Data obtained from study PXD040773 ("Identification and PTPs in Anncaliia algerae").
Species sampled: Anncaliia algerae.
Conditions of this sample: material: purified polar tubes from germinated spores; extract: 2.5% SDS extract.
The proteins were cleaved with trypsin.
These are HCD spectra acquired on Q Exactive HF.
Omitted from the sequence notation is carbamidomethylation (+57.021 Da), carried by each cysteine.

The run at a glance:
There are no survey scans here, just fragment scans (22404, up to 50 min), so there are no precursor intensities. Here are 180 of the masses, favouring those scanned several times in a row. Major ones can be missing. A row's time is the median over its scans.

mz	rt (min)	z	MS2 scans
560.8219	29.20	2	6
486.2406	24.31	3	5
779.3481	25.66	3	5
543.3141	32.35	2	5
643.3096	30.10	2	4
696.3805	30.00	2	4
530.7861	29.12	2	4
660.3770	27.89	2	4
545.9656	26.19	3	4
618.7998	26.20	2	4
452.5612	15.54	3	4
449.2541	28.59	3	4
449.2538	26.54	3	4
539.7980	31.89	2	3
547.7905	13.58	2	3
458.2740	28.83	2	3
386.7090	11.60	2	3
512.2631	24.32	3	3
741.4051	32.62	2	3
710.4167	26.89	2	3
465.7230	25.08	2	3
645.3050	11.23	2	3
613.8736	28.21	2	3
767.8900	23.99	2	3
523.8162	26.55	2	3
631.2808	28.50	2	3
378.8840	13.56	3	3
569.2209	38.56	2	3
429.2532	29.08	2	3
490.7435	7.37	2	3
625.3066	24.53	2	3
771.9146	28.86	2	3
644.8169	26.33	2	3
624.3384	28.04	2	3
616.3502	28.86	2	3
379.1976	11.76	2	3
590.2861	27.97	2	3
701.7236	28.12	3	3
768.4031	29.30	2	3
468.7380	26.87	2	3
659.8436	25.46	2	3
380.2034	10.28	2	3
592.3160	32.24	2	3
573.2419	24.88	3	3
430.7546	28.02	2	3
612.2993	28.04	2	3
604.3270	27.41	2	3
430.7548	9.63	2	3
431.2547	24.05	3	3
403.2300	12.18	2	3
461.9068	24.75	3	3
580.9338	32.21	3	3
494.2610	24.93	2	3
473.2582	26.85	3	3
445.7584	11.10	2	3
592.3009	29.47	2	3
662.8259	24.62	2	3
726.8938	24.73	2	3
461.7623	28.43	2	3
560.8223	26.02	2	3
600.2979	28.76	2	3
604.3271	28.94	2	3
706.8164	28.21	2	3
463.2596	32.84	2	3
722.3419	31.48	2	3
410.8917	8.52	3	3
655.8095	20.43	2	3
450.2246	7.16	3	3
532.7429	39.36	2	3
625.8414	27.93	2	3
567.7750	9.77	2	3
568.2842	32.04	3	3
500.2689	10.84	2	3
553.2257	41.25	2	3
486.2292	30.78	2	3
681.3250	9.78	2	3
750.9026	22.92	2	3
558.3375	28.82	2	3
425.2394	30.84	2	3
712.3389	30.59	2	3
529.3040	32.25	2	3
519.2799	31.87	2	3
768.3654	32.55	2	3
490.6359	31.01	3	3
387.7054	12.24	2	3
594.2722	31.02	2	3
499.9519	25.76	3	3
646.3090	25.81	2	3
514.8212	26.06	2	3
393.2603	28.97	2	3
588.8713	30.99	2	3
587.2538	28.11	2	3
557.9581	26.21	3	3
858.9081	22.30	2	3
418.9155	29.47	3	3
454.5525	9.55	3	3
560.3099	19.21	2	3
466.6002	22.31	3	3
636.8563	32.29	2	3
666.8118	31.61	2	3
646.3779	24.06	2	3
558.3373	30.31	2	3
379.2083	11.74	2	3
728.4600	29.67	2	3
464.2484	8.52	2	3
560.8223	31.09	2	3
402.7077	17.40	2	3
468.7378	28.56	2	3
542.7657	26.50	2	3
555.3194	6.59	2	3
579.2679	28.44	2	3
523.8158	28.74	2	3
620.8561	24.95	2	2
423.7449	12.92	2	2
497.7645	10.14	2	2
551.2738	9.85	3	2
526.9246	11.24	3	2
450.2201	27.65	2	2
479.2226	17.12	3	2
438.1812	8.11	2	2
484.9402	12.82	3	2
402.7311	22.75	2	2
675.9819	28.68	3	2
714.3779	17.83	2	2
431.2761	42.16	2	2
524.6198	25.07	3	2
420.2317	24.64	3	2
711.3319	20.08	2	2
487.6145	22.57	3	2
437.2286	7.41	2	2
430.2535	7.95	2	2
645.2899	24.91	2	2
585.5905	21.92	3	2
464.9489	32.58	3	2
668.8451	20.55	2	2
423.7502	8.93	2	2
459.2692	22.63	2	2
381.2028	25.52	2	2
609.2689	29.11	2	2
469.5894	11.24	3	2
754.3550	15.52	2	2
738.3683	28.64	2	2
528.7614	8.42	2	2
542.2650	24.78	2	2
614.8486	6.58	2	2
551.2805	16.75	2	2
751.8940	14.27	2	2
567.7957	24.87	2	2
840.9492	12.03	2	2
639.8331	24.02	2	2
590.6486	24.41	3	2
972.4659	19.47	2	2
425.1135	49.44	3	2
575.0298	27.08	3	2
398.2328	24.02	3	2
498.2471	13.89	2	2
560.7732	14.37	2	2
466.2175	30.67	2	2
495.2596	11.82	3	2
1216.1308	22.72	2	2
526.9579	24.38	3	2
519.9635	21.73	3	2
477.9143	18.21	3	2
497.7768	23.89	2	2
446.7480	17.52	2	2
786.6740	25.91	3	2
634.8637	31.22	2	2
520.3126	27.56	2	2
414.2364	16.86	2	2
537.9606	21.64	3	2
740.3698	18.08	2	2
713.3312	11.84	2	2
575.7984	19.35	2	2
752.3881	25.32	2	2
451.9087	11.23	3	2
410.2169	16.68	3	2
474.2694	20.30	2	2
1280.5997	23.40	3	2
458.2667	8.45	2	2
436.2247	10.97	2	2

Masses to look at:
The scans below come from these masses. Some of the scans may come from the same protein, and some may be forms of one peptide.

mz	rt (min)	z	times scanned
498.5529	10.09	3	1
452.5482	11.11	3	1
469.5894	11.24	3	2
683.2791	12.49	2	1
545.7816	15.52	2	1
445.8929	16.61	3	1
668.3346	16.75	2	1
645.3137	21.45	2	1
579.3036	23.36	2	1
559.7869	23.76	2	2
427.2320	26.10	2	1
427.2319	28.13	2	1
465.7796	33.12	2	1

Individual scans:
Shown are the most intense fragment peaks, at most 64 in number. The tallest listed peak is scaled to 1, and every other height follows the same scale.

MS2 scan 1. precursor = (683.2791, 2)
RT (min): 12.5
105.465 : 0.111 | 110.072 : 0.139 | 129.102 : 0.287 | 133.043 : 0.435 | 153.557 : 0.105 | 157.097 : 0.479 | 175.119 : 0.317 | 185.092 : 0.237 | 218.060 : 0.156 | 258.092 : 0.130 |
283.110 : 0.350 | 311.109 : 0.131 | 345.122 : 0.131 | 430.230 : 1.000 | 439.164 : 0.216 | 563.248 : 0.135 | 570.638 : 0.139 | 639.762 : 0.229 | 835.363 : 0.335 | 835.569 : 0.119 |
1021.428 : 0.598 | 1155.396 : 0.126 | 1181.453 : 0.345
Annotated peaks:
- 133.043: immonium C(cam)
- 157.097: a2
- 175.119: y1
- 185.092: b2
- 218.060: internal CG
- 258.092: internal PC
- 345.122: b3
- 563.248: y4
- 639.762: y11^2
- 835.363: y7
- 1021.428: y9
- 1181.453: y10
Proposed peptides:
  SPCGEGTNSWDR - probable

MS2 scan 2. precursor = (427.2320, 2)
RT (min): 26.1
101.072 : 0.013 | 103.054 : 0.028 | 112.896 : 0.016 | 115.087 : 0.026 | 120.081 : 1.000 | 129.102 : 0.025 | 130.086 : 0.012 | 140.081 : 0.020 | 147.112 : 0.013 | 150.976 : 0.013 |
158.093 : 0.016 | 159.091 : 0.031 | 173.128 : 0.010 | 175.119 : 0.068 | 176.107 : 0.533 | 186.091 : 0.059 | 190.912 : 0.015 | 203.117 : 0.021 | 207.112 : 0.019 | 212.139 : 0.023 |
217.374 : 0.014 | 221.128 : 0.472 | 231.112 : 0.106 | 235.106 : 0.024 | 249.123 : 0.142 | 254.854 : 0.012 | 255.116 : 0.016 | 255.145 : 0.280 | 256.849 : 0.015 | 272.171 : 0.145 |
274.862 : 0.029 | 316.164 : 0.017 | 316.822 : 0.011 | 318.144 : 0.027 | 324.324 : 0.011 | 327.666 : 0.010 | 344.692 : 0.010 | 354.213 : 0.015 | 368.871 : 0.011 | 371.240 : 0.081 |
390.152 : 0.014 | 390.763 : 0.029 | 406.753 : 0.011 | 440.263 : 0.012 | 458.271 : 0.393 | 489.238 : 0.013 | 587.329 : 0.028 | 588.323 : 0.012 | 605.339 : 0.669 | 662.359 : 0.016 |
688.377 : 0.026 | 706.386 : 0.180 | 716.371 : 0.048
Annotated peaks:
- 120.081: immonium F
- 158.093: y1-NH3
- 175.119: y1
- 207.112: internal FS-CO
- 221.128: a2
- 231.112: b2-H2O
- 235.106: internal FS
- 249.123: b2
- 255.145: y2-NH3
- 272.171: y2
- 344.692: y6-H2O^2
- 354.213: y3-NH3
- 371.240: y3
- 440.263: y4-H2O
- 458.271: y4
- 587.329: y5-H2O
- 605.339: y5
- 688.377: y6-H2O
- 706.386: y6
Proposed peptides:
  FTFSVPR - confident

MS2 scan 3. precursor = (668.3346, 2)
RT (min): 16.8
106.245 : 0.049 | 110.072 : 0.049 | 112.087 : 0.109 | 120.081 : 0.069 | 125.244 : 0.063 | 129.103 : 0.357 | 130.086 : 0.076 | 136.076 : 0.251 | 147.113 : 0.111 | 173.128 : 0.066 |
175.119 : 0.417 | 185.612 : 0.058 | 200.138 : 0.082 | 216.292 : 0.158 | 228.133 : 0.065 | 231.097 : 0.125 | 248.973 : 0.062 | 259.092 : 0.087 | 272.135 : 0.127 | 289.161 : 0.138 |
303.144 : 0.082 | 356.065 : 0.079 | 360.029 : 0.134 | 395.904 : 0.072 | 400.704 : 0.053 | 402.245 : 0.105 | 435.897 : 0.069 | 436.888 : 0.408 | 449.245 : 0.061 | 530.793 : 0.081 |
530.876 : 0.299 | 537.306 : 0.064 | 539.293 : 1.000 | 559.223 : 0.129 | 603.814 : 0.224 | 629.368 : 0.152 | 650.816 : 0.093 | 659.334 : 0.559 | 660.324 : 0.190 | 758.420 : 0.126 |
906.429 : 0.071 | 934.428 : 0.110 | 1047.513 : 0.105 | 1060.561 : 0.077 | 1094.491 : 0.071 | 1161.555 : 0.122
Annotated peaks:
- 112.087: immonium R-NH3
- 136.076: immonium Y
- 175.119: y1
- 200.138: internal NL-CO
- 228.133: internal NL
- 231.097: a2
- 259.092: b2
- 272.135: y2-NH3
- 289.161: y2
- 402.245: y3
- 449.245: y7-NH3^2
- 539.293: y8^2
- 603.814: y9^2
- 629.368: y5
- 659.334: precursor-H2O^2
- 758.420: y6
- 906.429: a7
- 934.428: b7
- 1047.513: b8
- 1060.561: y8-NH3
- 1161.555: b9
Proposed peptides:
  EEYRENLLNR - confident

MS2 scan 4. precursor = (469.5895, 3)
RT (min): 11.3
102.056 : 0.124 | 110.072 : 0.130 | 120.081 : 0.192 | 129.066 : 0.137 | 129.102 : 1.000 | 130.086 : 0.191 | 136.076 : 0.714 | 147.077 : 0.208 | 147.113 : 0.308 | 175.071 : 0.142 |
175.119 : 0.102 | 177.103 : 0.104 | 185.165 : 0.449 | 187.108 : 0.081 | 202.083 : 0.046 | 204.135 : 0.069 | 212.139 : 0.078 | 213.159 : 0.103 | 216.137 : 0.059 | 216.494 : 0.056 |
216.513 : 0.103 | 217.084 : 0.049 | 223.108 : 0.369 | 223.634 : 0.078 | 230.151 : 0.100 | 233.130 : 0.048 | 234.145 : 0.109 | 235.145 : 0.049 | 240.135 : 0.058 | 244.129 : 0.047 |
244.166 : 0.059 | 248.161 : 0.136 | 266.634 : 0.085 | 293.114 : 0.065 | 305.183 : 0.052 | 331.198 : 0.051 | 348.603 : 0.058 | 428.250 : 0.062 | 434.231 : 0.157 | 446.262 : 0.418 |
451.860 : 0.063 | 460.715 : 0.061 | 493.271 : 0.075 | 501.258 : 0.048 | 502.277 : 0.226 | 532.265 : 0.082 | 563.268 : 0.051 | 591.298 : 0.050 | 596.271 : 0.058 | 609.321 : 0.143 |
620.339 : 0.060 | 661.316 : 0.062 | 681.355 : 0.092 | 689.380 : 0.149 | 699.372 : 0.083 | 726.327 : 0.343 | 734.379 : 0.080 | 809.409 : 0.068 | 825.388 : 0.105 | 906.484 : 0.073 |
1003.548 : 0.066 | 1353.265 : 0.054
Annotated peaks:
- 129.102: y1-H2O
- 130.086: y1-NH3
- 136.076: immonium Y
- 147.077: a2
- 147.113: y1
- 175.071: b2
- 223.634: y4^2
- 230.151: y2-H2O
- 248.161: y2
- 331.198: y3-H2O
- 428.250: y4-H2O
- 446.262: y4
- 493.271: y9-H2O^2
- 502.277: y9^2
- 609.321: y5
- 681.355: b7-H2O
- 699.372: b7
- 906.484: y8
- 1003.548: y9
Proposed peptides:
  SSTKPPTVYPTTK - confident

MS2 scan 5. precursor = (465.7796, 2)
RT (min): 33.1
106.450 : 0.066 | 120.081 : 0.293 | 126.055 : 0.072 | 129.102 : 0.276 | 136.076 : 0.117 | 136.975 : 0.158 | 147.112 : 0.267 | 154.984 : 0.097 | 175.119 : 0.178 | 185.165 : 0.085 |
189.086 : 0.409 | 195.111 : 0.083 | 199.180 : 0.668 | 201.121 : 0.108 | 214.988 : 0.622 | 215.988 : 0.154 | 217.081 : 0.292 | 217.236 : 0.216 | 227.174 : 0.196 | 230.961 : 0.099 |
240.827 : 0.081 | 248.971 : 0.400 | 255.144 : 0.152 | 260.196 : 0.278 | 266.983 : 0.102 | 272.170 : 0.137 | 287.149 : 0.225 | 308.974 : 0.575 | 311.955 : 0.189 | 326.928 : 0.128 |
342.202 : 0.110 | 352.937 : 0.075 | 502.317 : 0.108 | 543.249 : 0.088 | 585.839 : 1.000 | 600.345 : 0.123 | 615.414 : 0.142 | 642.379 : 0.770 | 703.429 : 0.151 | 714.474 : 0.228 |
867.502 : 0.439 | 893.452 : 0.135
Annotated peaks:
- 129.102: y1-H2O
- 147.112: y1
- 189.086: a2
- 217.081: b2
- 260.196: y2
- 502.317: y4
- 714.474: y6
Proposed peptides:
  SEVIEILK - confident

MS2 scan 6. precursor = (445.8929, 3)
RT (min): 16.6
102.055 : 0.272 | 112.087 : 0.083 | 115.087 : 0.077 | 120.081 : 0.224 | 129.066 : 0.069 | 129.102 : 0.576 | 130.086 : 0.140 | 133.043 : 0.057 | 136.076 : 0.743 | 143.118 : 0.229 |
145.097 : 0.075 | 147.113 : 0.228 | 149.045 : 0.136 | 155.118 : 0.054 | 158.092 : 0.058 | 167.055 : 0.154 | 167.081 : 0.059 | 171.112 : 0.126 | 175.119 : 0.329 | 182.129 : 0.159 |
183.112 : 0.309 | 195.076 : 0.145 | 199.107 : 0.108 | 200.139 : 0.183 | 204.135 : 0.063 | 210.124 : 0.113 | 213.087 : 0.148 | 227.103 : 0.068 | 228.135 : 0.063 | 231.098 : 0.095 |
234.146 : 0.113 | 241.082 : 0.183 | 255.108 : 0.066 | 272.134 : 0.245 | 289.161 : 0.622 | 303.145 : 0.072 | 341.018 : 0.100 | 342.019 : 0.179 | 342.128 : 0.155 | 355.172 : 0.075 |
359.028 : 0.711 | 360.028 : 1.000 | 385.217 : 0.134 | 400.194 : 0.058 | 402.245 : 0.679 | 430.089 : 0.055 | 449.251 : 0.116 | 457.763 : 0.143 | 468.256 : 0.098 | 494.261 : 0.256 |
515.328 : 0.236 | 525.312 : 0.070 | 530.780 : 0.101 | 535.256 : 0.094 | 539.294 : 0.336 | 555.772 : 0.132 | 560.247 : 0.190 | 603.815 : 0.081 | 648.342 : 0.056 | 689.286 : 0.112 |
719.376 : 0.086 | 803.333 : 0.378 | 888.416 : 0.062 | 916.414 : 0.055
The same neutral mass as scan 3, at another charge and at about the same time. Recurring here: scan 3's y1, y2, y3, y8^2 and y9^2.
Annotated peaks:
- 102.055: a1
- 112.087: immonium R-NH3
- 136.076: immonium Y
- 158.092: y1-NH3
- 175.119: y1
- 200.139: internal NL-CO
- 228.135: internal NL
- 231.098: a2
- 241.082: b2-H2O
- 272.134: y2-NH3
- 289.161: y2
- 385.217: y3-NH3
- 400.194: internal REN
- 402.245: y3
- 449.251: y7-NH3^2
- 457.763: y7^2
- 515.328: y4
- 530.780: y8-NH3^2
- 539.294: y8^2
- 560.247: b4-H2O
- 603.815: y9^2
- 689.286: b5-H2O
- 803.333: b6-H2O
- 916.414: b7-H2O
Proposed peptides:
  EEYRENLLNR - confident

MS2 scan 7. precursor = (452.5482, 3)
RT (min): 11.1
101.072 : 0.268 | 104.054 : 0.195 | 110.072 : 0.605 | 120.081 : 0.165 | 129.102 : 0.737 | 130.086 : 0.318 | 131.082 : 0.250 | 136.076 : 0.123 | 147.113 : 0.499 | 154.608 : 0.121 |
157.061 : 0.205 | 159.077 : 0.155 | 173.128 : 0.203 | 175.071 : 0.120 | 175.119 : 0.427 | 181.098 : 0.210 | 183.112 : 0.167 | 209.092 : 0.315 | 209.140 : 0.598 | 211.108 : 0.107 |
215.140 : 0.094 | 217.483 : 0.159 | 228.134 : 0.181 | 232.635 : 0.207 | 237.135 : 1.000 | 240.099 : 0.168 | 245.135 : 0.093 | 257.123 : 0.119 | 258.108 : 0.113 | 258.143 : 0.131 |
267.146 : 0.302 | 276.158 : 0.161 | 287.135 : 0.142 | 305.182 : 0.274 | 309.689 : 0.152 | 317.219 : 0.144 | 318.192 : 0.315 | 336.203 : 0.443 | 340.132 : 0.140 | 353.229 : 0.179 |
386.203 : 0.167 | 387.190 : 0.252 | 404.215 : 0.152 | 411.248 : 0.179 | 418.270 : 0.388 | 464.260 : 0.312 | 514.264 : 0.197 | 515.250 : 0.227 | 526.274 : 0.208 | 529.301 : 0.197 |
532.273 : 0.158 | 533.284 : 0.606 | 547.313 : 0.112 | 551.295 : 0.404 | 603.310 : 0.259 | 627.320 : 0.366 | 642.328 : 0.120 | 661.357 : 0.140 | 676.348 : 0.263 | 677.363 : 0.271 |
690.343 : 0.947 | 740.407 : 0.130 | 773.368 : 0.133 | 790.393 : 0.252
Annotated peaks:
- 110.072: immonium H
- 175.071: a2
- 175.119: y1
- 411.248: y3
- 526.274: y4
- 627.320: y5
- 740.407: y6
Proposed peptides:
  SDNNNALTDVHR - probable

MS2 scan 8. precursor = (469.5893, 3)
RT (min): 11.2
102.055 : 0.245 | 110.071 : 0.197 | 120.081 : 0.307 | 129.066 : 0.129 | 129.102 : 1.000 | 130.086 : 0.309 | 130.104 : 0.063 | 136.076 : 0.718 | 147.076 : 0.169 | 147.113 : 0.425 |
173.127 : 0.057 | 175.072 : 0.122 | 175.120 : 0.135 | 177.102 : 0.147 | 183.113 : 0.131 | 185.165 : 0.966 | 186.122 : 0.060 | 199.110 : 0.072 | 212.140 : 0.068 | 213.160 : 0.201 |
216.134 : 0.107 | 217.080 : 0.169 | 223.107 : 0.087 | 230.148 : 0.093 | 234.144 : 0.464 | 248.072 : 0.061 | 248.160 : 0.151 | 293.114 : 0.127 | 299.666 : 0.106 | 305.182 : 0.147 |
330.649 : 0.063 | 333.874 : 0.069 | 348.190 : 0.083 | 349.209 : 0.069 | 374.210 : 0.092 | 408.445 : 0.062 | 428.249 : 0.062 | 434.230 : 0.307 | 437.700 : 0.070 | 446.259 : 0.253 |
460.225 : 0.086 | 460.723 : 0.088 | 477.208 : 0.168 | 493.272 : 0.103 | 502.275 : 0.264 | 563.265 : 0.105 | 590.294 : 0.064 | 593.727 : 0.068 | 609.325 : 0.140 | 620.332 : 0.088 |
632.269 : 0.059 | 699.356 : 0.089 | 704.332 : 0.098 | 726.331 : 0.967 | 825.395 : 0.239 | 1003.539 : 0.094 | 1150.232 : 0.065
The same precursor as scan 4 and at about the same time. Recurring here: that scan's b2, b7, y1, y2, y4, y5, y9 and y9^2.
Annotated peaks:
- 129.102: y1-H2O
- 130.086: y1-NH3
- 130.104: y1-H2O+i
- 136.076: immonium Y
- 147.076: a2
- 147.113: y1
- 175.072: b2
- 230.148: y2-H2O
- 248.160: y2
- 299.666: b6^2
- 349.209: y3
- 428.249: y4-H2O
- 446.259: y4
- 493.272: y9-H2O^2
- 502.275: y9^2
- 609.325: y5
- 699.356: b7
- 1003.539: y9
Proposed peptides:
  SSTKPPTVYPTTK - confident

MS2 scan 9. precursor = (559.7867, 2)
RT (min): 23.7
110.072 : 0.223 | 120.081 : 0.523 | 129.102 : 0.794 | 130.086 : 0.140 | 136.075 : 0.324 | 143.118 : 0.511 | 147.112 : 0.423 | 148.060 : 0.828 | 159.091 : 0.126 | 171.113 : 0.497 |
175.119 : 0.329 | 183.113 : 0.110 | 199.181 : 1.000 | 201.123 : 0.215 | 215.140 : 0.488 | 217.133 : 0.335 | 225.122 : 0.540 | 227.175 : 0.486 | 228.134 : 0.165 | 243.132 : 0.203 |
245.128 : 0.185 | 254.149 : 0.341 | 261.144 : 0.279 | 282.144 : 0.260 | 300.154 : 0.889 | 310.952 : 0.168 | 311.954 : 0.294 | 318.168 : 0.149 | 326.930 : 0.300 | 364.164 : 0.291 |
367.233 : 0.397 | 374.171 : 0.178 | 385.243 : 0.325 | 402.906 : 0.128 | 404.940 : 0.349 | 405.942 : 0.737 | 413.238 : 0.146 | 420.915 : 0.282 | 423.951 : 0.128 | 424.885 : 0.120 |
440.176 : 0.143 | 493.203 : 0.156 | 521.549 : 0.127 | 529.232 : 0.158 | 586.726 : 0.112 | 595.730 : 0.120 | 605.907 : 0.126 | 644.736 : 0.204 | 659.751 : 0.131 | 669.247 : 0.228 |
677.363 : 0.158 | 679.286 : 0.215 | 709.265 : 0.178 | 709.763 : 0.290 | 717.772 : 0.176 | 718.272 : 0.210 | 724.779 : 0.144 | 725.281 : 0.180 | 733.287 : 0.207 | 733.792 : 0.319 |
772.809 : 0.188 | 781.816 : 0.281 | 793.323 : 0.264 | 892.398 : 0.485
Annotated peaks:
- 129.102: y1-H2O
- 130.086: y1-NH3
- 147.112: y1
- 159.091: immonium W
- 199.181: a2
- 227.175: b2
- 364.164: y3
- 493.203: y4
- 679.286: y5
- 793.323: y6
- 892.398: y7
Proposed peptides:
  IIVNWECGK - confident

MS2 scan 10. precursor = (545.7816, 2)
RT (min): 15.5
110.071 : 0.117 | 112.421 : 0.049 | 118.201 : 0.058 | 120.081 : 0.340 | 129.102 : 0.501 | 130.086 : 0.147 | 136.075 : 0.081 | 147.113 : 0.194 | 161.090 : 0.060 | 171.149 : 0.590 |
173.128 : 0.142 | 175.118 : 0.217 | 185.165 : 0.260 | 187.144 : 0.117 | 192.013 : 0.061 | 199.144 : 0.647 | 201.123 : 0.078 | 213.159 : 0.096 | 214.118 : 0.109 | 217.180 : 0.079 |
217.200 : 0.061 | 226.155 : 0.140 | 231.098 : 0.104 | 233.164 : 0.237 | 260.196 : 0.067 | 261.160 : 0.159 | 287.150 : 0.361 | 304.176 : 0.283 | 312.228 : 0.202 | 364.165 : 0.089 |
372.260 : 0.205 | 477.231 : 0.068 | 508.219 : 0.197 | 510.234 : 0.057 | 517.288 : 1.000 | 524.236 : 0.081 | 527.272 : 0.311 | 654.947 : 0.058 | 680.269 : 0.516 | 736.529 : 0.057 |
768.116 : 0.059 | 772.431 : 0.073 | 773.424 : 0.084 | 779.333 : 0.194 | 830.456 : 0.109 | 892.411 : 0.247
Annotated peaks:
- 129.102: y1-H2O
- 130.086: y1-NH3
- 147.113: y1
- 171.149: a2
- 199.144: b2
- 312.228: b3
- 364.165: y3
- 508.219: y5
- 680.269: y7
- 779.333: y8
- 892.411: y9
Proposed peptides:
  VVLVGDGSCGK - confident

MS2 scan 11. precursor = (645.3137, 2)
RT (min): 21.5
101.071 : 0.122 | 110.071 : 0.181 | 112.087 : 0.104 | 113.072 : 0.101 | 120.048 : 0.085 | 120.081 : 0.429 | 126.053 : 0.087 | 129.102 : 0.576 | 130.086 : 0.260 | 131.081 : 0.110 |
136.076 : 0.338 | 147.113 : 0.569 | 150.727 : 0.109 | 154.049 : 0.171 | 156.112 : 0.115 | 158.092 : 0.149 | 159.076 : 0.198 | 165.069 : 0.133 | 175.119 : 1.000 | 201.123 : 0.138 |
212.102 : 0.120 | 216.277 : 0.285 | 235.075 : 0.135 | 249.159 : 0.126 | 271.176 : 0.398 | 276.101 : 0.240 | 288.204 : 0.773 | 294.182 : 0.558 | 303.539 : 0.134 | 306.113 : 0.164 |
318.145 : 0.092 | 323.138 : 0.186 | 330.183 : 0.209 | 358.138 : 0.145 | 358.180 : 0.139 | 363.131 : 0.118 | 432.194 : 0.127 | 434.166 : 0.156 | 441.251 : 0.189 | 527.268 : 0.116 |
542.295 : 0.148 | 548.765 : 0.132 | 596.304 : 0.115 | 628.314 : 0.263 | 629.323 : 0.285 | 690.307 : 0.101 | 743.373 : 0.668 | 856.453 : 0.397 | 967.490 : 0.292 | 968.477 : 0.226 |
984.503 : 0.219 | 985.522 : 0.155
Annotated peaks:
- 101.071: immonium Q
- 120.081: immonium F
- 129.102: y1-H2O
- 130.086: y1-NH3
- 131.081: a2
- 147.113: y1
- 159.076: b2
- 294.182: y2
- 306.113: b3
- 363.131: internal SM(ox)Q
- 434.166: b4
- 441.251: y3
- 542.295: y4
- 629.323: y5
- 743.373: y6
- 856.453: y7
- 967.490: y8-NH3
- 984.503: y8
Proposed peptides:
  ASM(ox)QINSTFFK - confident

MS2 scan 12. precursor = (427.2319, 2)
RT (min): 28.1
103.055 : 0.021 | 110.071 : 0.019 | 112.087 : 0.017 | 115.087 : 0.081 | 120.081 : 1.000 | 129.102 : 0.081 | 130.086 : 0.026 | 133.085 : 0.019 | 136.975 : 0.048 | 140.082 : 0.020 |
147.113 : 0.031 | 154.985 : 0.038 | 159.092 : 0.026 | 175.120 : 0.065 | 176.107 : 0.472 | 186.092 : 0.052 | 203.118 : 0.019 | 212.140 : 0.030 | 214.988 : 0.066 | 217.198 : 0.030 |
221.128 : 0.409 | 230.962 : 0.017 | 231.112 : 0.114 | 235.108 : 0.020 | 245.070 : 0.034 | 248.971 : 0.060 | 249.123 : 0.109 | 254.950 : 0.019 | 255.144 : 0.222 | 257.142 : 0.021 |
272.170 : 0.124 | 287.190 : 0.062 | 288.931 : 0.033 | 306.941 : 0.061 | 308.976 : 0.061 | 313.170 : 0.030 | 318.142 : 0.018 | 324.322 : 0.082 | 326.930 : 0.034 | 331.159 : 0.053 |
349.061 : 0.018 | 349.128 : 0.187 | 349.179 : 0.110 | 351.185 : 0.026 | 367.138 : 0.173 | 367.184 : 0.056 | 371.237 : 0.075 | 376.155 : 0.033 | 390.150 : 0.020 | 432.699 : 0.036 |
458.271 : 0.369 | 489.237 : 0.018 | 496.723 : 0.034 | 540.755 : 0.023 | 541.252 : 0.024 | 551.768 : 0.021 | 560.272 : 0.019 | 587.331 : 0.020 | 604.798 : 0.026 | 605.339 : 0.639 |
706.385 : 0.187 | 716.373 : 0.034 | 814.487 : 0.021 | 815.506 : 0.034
The same precursor as scan 2, but 2 min later. Recurring here: that scan's b2, y1, y2, y3, y4, y5 and y6.
Annotated peaks:
- 112.087: immonium R-NH3
- 120.081: immonium F
- 175.120: y1
- 221.128: a2
- 231.112: b2-H2O
- 235.108: internal FS
- 249.123: b2
- 255.144: y2-NH3
- 272.170: y2
- 371.237: y3
- 458.271: y4
- 587.331: y5-H2O
- 605.339: y5
- 706.385: y6
Proposed peptides:
  FTFSVPR - confident

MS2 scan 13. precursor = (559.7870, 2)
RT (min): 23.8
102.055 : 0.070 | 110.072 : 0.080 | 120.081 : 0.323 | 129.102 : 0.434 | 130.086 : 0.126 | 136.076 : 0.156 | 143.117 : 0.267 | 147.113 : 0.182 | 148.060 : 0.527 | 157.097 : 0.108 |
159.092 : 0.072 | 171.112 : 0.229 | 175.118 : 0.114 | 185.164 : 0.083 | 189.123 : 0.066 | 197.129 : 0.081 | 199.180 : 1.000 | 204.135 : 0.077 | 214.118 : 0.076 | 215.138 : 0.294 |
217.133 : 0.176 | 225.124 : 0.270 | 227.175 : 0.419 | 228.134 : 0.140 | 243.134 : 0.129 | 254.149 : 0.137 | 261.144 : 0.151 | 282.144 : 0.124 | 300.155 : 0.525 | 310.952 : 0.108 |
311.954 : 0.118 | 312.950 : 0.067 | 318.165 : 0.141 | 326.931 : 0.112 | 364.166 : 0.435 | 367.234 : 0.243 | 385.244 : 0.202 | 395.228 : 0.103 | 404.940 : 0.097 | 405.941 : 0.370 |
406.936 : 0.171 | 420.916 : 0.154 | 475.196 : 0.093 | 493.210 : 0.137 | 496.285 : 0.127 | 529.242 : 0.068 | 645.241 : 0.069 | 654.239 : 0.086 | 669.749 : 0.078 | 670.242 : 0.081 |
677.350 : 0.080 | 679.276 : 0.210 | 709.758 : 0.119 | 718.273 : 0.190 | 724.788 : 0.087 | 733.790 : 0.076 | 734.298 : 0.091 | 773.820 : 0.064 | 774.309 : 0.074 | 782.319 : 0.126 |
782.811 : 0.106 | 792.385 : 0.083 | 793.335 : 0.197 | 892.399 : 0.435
The same precursor as scan 9 and at about the same time. Recurring here: that scan's b2, y1, y3, y4, y5, y6 and y7.
Annotated peaks:
- 102.055: immonium E
- 129.102: y1-H2O
- 130.086: y1-NH3
- 147.113: y1
- 159.092: immonium W
- 199.180: a2
- 204.135: y2
- 227.175: b2
- 364.166: y3
- 475.196: y4-H2O
- 493.210: y4
- 529.242: internal VNWE
- 679.276: y5
- 793.335: y6
- 892.399: y7
Proposed peptides:
  IIVNWECGK - confident

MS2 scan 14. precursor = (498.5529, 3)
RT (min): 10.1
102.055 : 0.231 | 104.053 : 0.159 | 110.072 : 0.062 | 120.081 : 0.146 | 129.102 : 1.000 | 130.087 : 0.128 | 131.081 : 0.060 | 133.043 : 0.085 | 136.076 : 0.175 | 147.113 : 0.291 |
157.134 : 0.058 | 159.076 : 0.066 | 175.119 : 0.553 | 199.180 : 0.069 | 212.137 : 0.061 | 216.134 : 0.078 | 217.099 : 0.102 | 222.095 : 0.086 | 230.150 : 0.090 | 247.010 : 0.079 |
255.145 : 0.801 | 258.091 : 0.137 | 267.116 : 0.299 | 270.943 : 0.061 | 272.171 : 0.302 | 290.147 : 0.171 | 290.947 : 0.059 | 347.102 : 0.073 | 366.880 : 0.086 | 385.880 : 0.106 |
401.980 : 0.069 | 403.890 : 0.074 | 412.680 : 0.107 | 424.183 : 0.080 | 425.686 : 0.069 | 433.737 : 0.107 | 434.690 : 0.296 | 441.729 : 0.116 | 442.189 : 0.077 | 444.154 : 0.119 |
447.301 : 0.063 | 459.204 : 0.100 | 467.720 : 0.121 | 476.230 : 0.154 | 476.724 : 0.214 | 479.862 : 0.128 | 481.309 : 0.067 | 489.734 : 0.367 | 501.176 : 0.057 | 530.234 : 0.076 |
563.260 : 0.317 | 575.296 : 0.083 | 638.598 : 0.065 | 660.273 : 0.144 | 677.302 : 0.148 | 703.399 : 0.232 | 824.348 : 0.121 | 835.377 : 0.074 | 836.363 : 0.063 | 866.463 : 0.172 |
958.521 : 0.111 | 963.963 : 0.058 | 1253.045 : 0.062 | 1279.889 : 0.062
Against scan 1, the neutral mass is about 128.09 Da heavier. Recurring here: that scan's y1, y4 and y7.
Annotated peaks:
- 102.055: immonium E
- 133.043: immonium C(cam)
- 175.119: y1
- 216.134: b2
- 290.147: y2
- 459.204: y3-NH3
- 476.230: y3
- 530.234: b5
- 563.260: y4
- 660.273: b12^2
- 677.302: y5
- 835.377: y7
Proposed peptides:
  KSPCGEGTNSWDR - confident

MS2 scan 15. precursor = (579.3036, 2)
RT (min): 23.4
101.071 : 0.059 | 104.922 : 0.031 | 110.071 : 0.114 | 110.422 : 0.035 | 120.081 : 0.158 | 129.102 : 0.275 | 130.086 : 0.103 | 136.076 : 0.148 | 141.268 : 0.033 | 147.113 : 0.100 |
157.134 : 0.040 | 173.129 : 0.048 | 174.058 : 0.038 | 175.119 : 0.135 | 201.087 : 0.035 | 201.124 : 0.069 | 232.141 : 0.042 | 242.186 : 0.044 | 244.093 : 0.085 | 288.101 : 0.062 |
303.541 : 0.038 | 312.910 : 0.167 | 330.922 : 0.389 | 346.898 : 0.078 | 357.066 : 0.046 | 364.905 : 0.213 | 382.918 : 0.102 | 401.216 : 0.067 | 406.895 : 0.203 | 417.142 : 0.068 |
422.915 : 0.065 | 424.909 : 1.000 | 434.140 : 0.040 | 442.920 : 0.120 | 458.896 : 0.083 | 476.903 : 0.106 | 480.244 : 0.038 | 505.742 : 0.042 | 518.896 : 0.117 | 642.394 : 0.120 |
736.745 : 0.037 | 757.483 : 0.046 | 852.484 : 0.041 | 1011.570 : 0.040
Annotated peaks:
- 174.058: b1
- 175.119: y1
- 288.101: b2
- 401.216: y3
- 417.142: b3
- 642.394: y5
Proposed peptides:
  (ac)-MNEVLKPER - probable

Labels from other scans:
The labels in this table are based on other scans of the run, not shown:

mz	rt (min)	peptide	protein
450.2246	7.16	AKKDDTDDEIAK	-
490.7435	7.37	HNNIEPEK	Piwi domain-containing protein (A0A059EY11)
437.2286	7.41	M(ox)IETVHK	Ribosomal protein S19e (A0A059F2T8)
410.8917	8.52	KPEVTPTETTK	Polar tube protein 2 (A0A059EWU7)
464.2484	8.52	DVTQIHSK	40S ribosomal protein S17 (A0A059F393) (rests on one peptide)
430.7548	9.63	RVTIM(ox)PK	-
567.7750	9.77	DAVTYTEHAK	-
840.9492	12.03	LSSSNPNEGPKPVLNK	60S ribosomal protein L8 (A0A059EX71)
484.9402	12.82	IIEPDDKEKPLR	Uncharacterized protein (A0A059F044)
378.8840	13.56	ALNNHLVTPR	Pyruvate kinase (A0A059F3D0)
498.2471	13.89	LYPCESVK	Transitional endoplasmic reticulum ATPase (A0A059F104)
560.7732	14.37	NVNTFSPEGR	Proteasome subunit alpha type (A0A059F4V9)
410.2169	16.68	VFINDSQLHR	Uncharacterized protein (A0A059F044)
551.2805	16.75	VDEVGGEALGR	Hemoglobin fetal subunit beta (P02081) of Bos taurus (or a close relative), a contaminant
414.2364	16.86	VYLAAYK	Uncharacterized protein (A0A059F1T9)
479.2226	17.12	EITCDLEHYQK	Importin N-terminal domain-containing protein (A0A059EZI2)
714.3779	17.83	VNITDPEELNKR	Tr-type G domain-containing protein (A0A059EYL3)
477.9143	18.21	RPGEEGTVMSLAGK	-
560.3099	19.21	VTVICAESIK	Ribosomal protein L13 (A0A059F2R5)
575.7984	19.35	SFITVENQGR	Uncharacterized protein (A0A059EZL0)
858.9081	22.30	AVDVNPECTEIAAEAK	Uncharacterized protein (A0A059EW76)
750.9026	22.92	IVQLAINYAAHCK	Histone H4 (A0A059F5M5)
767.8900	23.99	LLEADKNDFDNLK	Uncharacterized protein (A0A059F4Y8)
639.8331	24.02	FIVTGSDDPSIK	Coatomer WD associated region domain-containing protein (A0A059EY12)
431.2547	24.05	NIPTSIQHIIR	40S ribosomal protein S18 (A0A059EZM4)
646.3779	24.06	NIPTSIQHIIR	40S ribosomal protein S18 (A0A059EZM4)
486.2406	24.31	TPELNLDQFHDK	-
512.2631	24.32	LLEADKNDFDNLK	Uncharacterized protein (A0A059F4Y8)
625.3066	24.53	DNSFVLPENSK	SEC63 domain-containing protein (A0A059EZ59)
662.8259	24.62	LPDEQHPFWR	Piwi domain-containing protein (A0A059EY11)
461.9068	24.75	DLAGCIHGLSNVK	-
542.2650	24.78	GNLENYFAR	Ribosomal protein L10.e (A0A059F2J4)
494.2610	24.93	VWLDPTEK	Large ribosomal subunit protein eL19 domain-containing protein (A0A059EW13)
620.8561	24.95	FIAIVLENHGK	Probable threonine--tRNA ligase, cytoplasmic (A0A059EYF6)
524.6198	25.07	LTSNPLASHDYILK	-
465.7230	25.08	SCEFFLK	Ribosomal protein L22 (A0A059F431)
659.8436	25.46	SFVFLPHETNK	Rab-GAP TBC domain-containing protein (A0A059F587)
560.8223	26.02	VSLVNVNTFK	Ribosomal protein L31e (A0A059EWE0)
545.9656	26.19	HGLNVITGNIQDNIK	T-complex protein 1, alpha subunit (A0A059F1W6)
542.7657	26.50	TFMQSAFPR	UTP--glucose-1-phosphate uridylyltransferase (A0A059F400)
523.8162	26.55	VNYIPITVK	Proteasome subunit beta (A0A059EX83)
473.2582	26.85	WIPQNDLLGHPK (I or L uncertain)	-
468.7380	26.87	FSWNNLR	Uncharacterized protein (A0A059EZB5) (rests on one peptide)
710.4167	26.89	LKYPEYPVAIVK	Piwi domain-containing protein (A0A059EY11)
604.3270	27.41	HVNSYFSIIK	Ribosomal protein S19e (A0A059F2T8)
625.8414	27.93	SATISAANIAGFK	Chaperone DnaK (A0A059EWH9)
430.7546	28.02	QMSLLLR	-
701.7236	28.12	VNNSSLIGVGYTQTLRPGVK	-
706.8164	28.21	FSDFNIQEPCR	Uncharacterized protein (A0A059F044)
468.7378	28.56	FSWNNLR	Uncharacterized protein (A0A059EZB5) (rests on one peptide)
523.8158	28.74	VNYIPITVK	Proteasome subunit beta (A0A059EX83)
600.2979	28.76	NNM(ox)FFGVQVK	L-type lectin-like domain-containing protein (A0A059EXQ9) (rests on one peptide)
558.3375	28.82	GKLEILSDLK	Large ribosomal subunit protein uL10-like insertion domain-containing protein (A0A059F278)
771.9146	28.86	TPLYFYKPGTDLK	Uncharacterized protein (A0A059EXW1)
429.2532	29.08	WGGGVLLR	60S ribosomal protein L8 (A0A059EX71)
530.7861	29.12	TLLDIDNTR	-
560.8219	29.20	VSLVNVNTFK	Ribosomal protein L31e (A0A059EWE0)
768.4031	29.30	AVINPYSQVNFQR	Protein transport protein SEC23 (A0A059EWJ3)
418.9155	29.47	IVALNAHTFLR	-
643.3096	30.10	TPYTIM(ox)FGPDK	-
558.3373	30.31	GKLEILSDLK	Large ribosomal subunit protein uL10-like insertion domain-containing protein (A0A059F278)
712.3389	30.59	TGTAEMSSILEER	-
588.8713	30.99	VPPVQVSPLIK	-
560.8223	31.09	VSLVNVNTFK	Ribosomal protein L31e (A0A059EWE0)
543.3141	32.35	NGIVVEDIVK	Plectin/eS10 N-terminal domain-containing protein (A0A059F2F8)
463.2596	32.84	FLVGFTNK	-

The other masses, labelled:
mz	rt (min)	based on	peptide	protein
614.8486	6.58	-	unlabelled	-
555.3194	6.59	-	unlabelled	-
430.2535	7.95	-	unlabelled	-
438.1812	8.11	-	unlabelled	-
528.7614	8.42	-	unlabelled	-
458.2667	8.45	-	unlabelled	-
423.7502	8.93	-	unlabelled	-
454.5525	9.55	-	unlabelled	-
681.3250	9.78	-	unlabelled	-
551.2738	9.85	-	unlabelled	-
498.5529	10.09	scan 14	KSPCGEGTNSWDR	Small ribosomal subunit protein uS10 domain-containing protein (A0A059EZZ7)
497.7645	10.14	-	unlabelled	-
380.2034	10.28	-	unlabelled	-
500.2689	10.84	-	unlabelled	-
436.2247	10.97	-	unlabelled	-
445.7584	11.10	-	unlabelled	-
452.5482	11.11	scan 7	SDNNNALTDVHR	glycine--tRNA ligase (A0A059EYK8)
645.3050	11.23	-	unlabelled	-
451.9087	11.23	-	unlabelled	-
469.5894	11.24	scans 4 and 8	SSTKPPTVYPTTK	AAA+ ATPase domain-containing protein (A0A059F5C6)
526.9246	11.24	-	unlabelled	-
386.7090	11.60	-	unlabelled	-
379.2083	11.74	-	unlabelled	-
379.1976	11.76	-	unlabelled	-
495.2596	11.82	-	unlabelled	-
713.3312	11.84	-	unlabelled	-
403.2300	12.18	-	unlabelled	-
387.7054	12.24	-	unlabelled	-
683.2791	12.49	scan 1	SPCGEGTNSWDR	Small ribosomal subunit protein uS10 domain-containing protein (A0A059EZZ7)
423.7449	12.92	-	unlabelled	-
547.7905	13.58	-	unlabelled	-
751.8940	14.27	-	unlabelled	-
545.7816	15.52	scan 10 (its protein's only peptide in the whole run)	VVLVGDGSCGK	Small GTP-binding protein domain (A0A059F3K3) (rests on one peptide)
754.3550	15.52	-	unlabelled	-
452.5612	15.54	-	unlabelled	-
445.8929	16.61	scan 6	EEYRENLLNR	Glycoside hydrolase family 19 catalytic domain-containing protein (A0A059EWJ5)
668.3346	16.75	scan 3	EEYRENLLNR	Glycoside hydrolase family 19 catalytic domain-containing protein (A0A059EWJ5)
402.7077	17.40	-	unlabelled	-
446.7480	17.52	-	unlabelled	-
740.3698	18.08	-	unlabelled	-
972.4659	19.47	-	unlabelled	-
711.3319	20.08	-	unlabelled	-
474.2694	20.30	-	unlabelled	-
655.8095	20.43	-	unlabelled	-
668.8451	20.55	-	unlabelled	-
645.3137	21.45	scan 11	ASM(ox)QINSTFFK	Glyceraldehyde-3-phosphate dehydrogenase (A0A059F1L6)
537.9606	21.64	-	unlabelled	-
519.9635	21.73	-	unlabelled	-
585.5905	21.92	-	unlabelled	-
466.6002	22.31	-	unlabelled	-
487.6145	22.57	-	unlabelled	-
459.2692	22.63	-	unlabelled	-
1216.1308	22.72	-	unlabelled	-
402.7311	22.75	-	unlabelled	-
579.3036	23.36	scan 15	(ac)-MNEVLKPER	Small ribosomal subunit protein uS10 domain-containing protein (A0A059EZZ7)
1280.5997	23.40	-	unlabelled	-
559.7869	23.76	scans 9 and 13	IIVNWECGK	Proteasome subunit beta (A0A059F5D8)
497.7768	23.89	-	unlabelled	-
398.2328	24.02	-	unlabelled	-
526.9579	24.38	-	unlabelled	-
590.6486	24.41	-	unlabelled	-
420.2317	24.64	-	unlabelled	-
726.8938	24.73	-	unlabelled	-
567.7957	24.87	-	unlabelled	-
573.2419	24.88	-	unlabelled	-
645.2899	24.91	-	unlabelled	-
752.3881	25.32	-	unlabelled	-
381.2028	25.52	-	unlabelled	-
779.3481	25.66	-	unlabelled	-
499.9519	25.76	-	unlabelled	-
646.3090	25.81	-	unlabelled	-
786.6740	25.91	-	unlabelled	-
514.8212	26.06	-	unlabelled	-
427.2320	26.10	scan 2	FTFSVPR	Small ribosomal subunit protein uS10 domain-containing protein (A0A059EZZ7)
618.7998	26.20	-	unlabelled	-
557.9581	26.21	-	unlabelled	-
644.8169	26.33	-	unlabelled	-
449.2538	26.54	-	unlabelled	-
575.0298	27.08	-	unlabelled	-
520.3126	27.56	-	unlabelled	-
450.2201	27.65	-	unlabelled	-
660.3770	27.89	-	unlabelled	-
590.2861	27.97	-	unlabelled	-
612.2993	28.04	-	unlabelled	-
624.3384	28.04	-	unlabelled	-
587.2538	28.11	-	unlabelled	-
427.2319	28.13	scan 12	FTFSVPR	Small ribosomal subunit protein uS10 domain-containing protein (A0A059EZZ7)
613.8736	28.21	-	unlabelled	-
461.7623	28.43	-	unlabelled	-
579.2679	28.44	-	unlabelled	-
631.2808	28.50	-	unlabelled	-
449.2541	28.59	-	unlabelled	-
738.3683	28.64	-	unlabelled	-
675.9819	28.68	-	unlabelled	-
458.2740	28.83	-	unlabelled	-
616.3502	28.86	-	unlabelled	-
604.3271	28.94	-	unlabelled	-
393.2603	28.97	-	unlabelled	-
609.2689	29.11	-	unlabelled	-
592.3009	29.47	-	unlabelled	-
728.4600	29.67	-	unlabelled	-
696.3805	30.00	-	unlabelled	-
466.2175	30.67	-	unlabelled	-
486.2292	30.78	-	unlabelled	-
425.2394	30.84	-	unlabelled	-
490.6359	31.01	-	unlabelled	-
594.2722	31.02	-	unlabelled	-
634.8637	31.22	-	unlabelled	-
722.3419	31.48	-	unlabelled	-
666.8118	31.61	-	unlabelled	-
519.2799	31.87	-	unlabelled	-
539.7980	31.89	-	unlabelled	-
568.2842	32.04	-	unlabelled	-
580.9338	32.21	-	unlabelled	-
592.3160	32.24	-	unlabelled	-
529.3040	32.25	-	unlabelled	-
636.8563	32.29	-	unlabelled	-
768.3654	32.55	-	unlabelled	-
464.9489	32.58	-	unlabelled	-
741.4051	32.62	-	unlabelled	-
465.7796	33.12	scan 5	SEVIEILK	Uncharacterized protein (A0A059F436)
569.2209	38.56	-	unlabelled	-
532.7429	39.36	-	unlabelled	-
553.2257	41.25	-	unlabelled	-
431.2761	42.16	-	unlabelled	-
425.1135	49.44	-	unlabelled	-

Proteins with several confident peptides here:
- Scans 1, 2, 12, 14 and 15: 4 peptides of Small ribosomal subunit protein uS10 domain-containing protein (H312_02161, A0A059EZZ7). These scans cover residues 1-9, 69-81 and 91-97 of its 121 residues.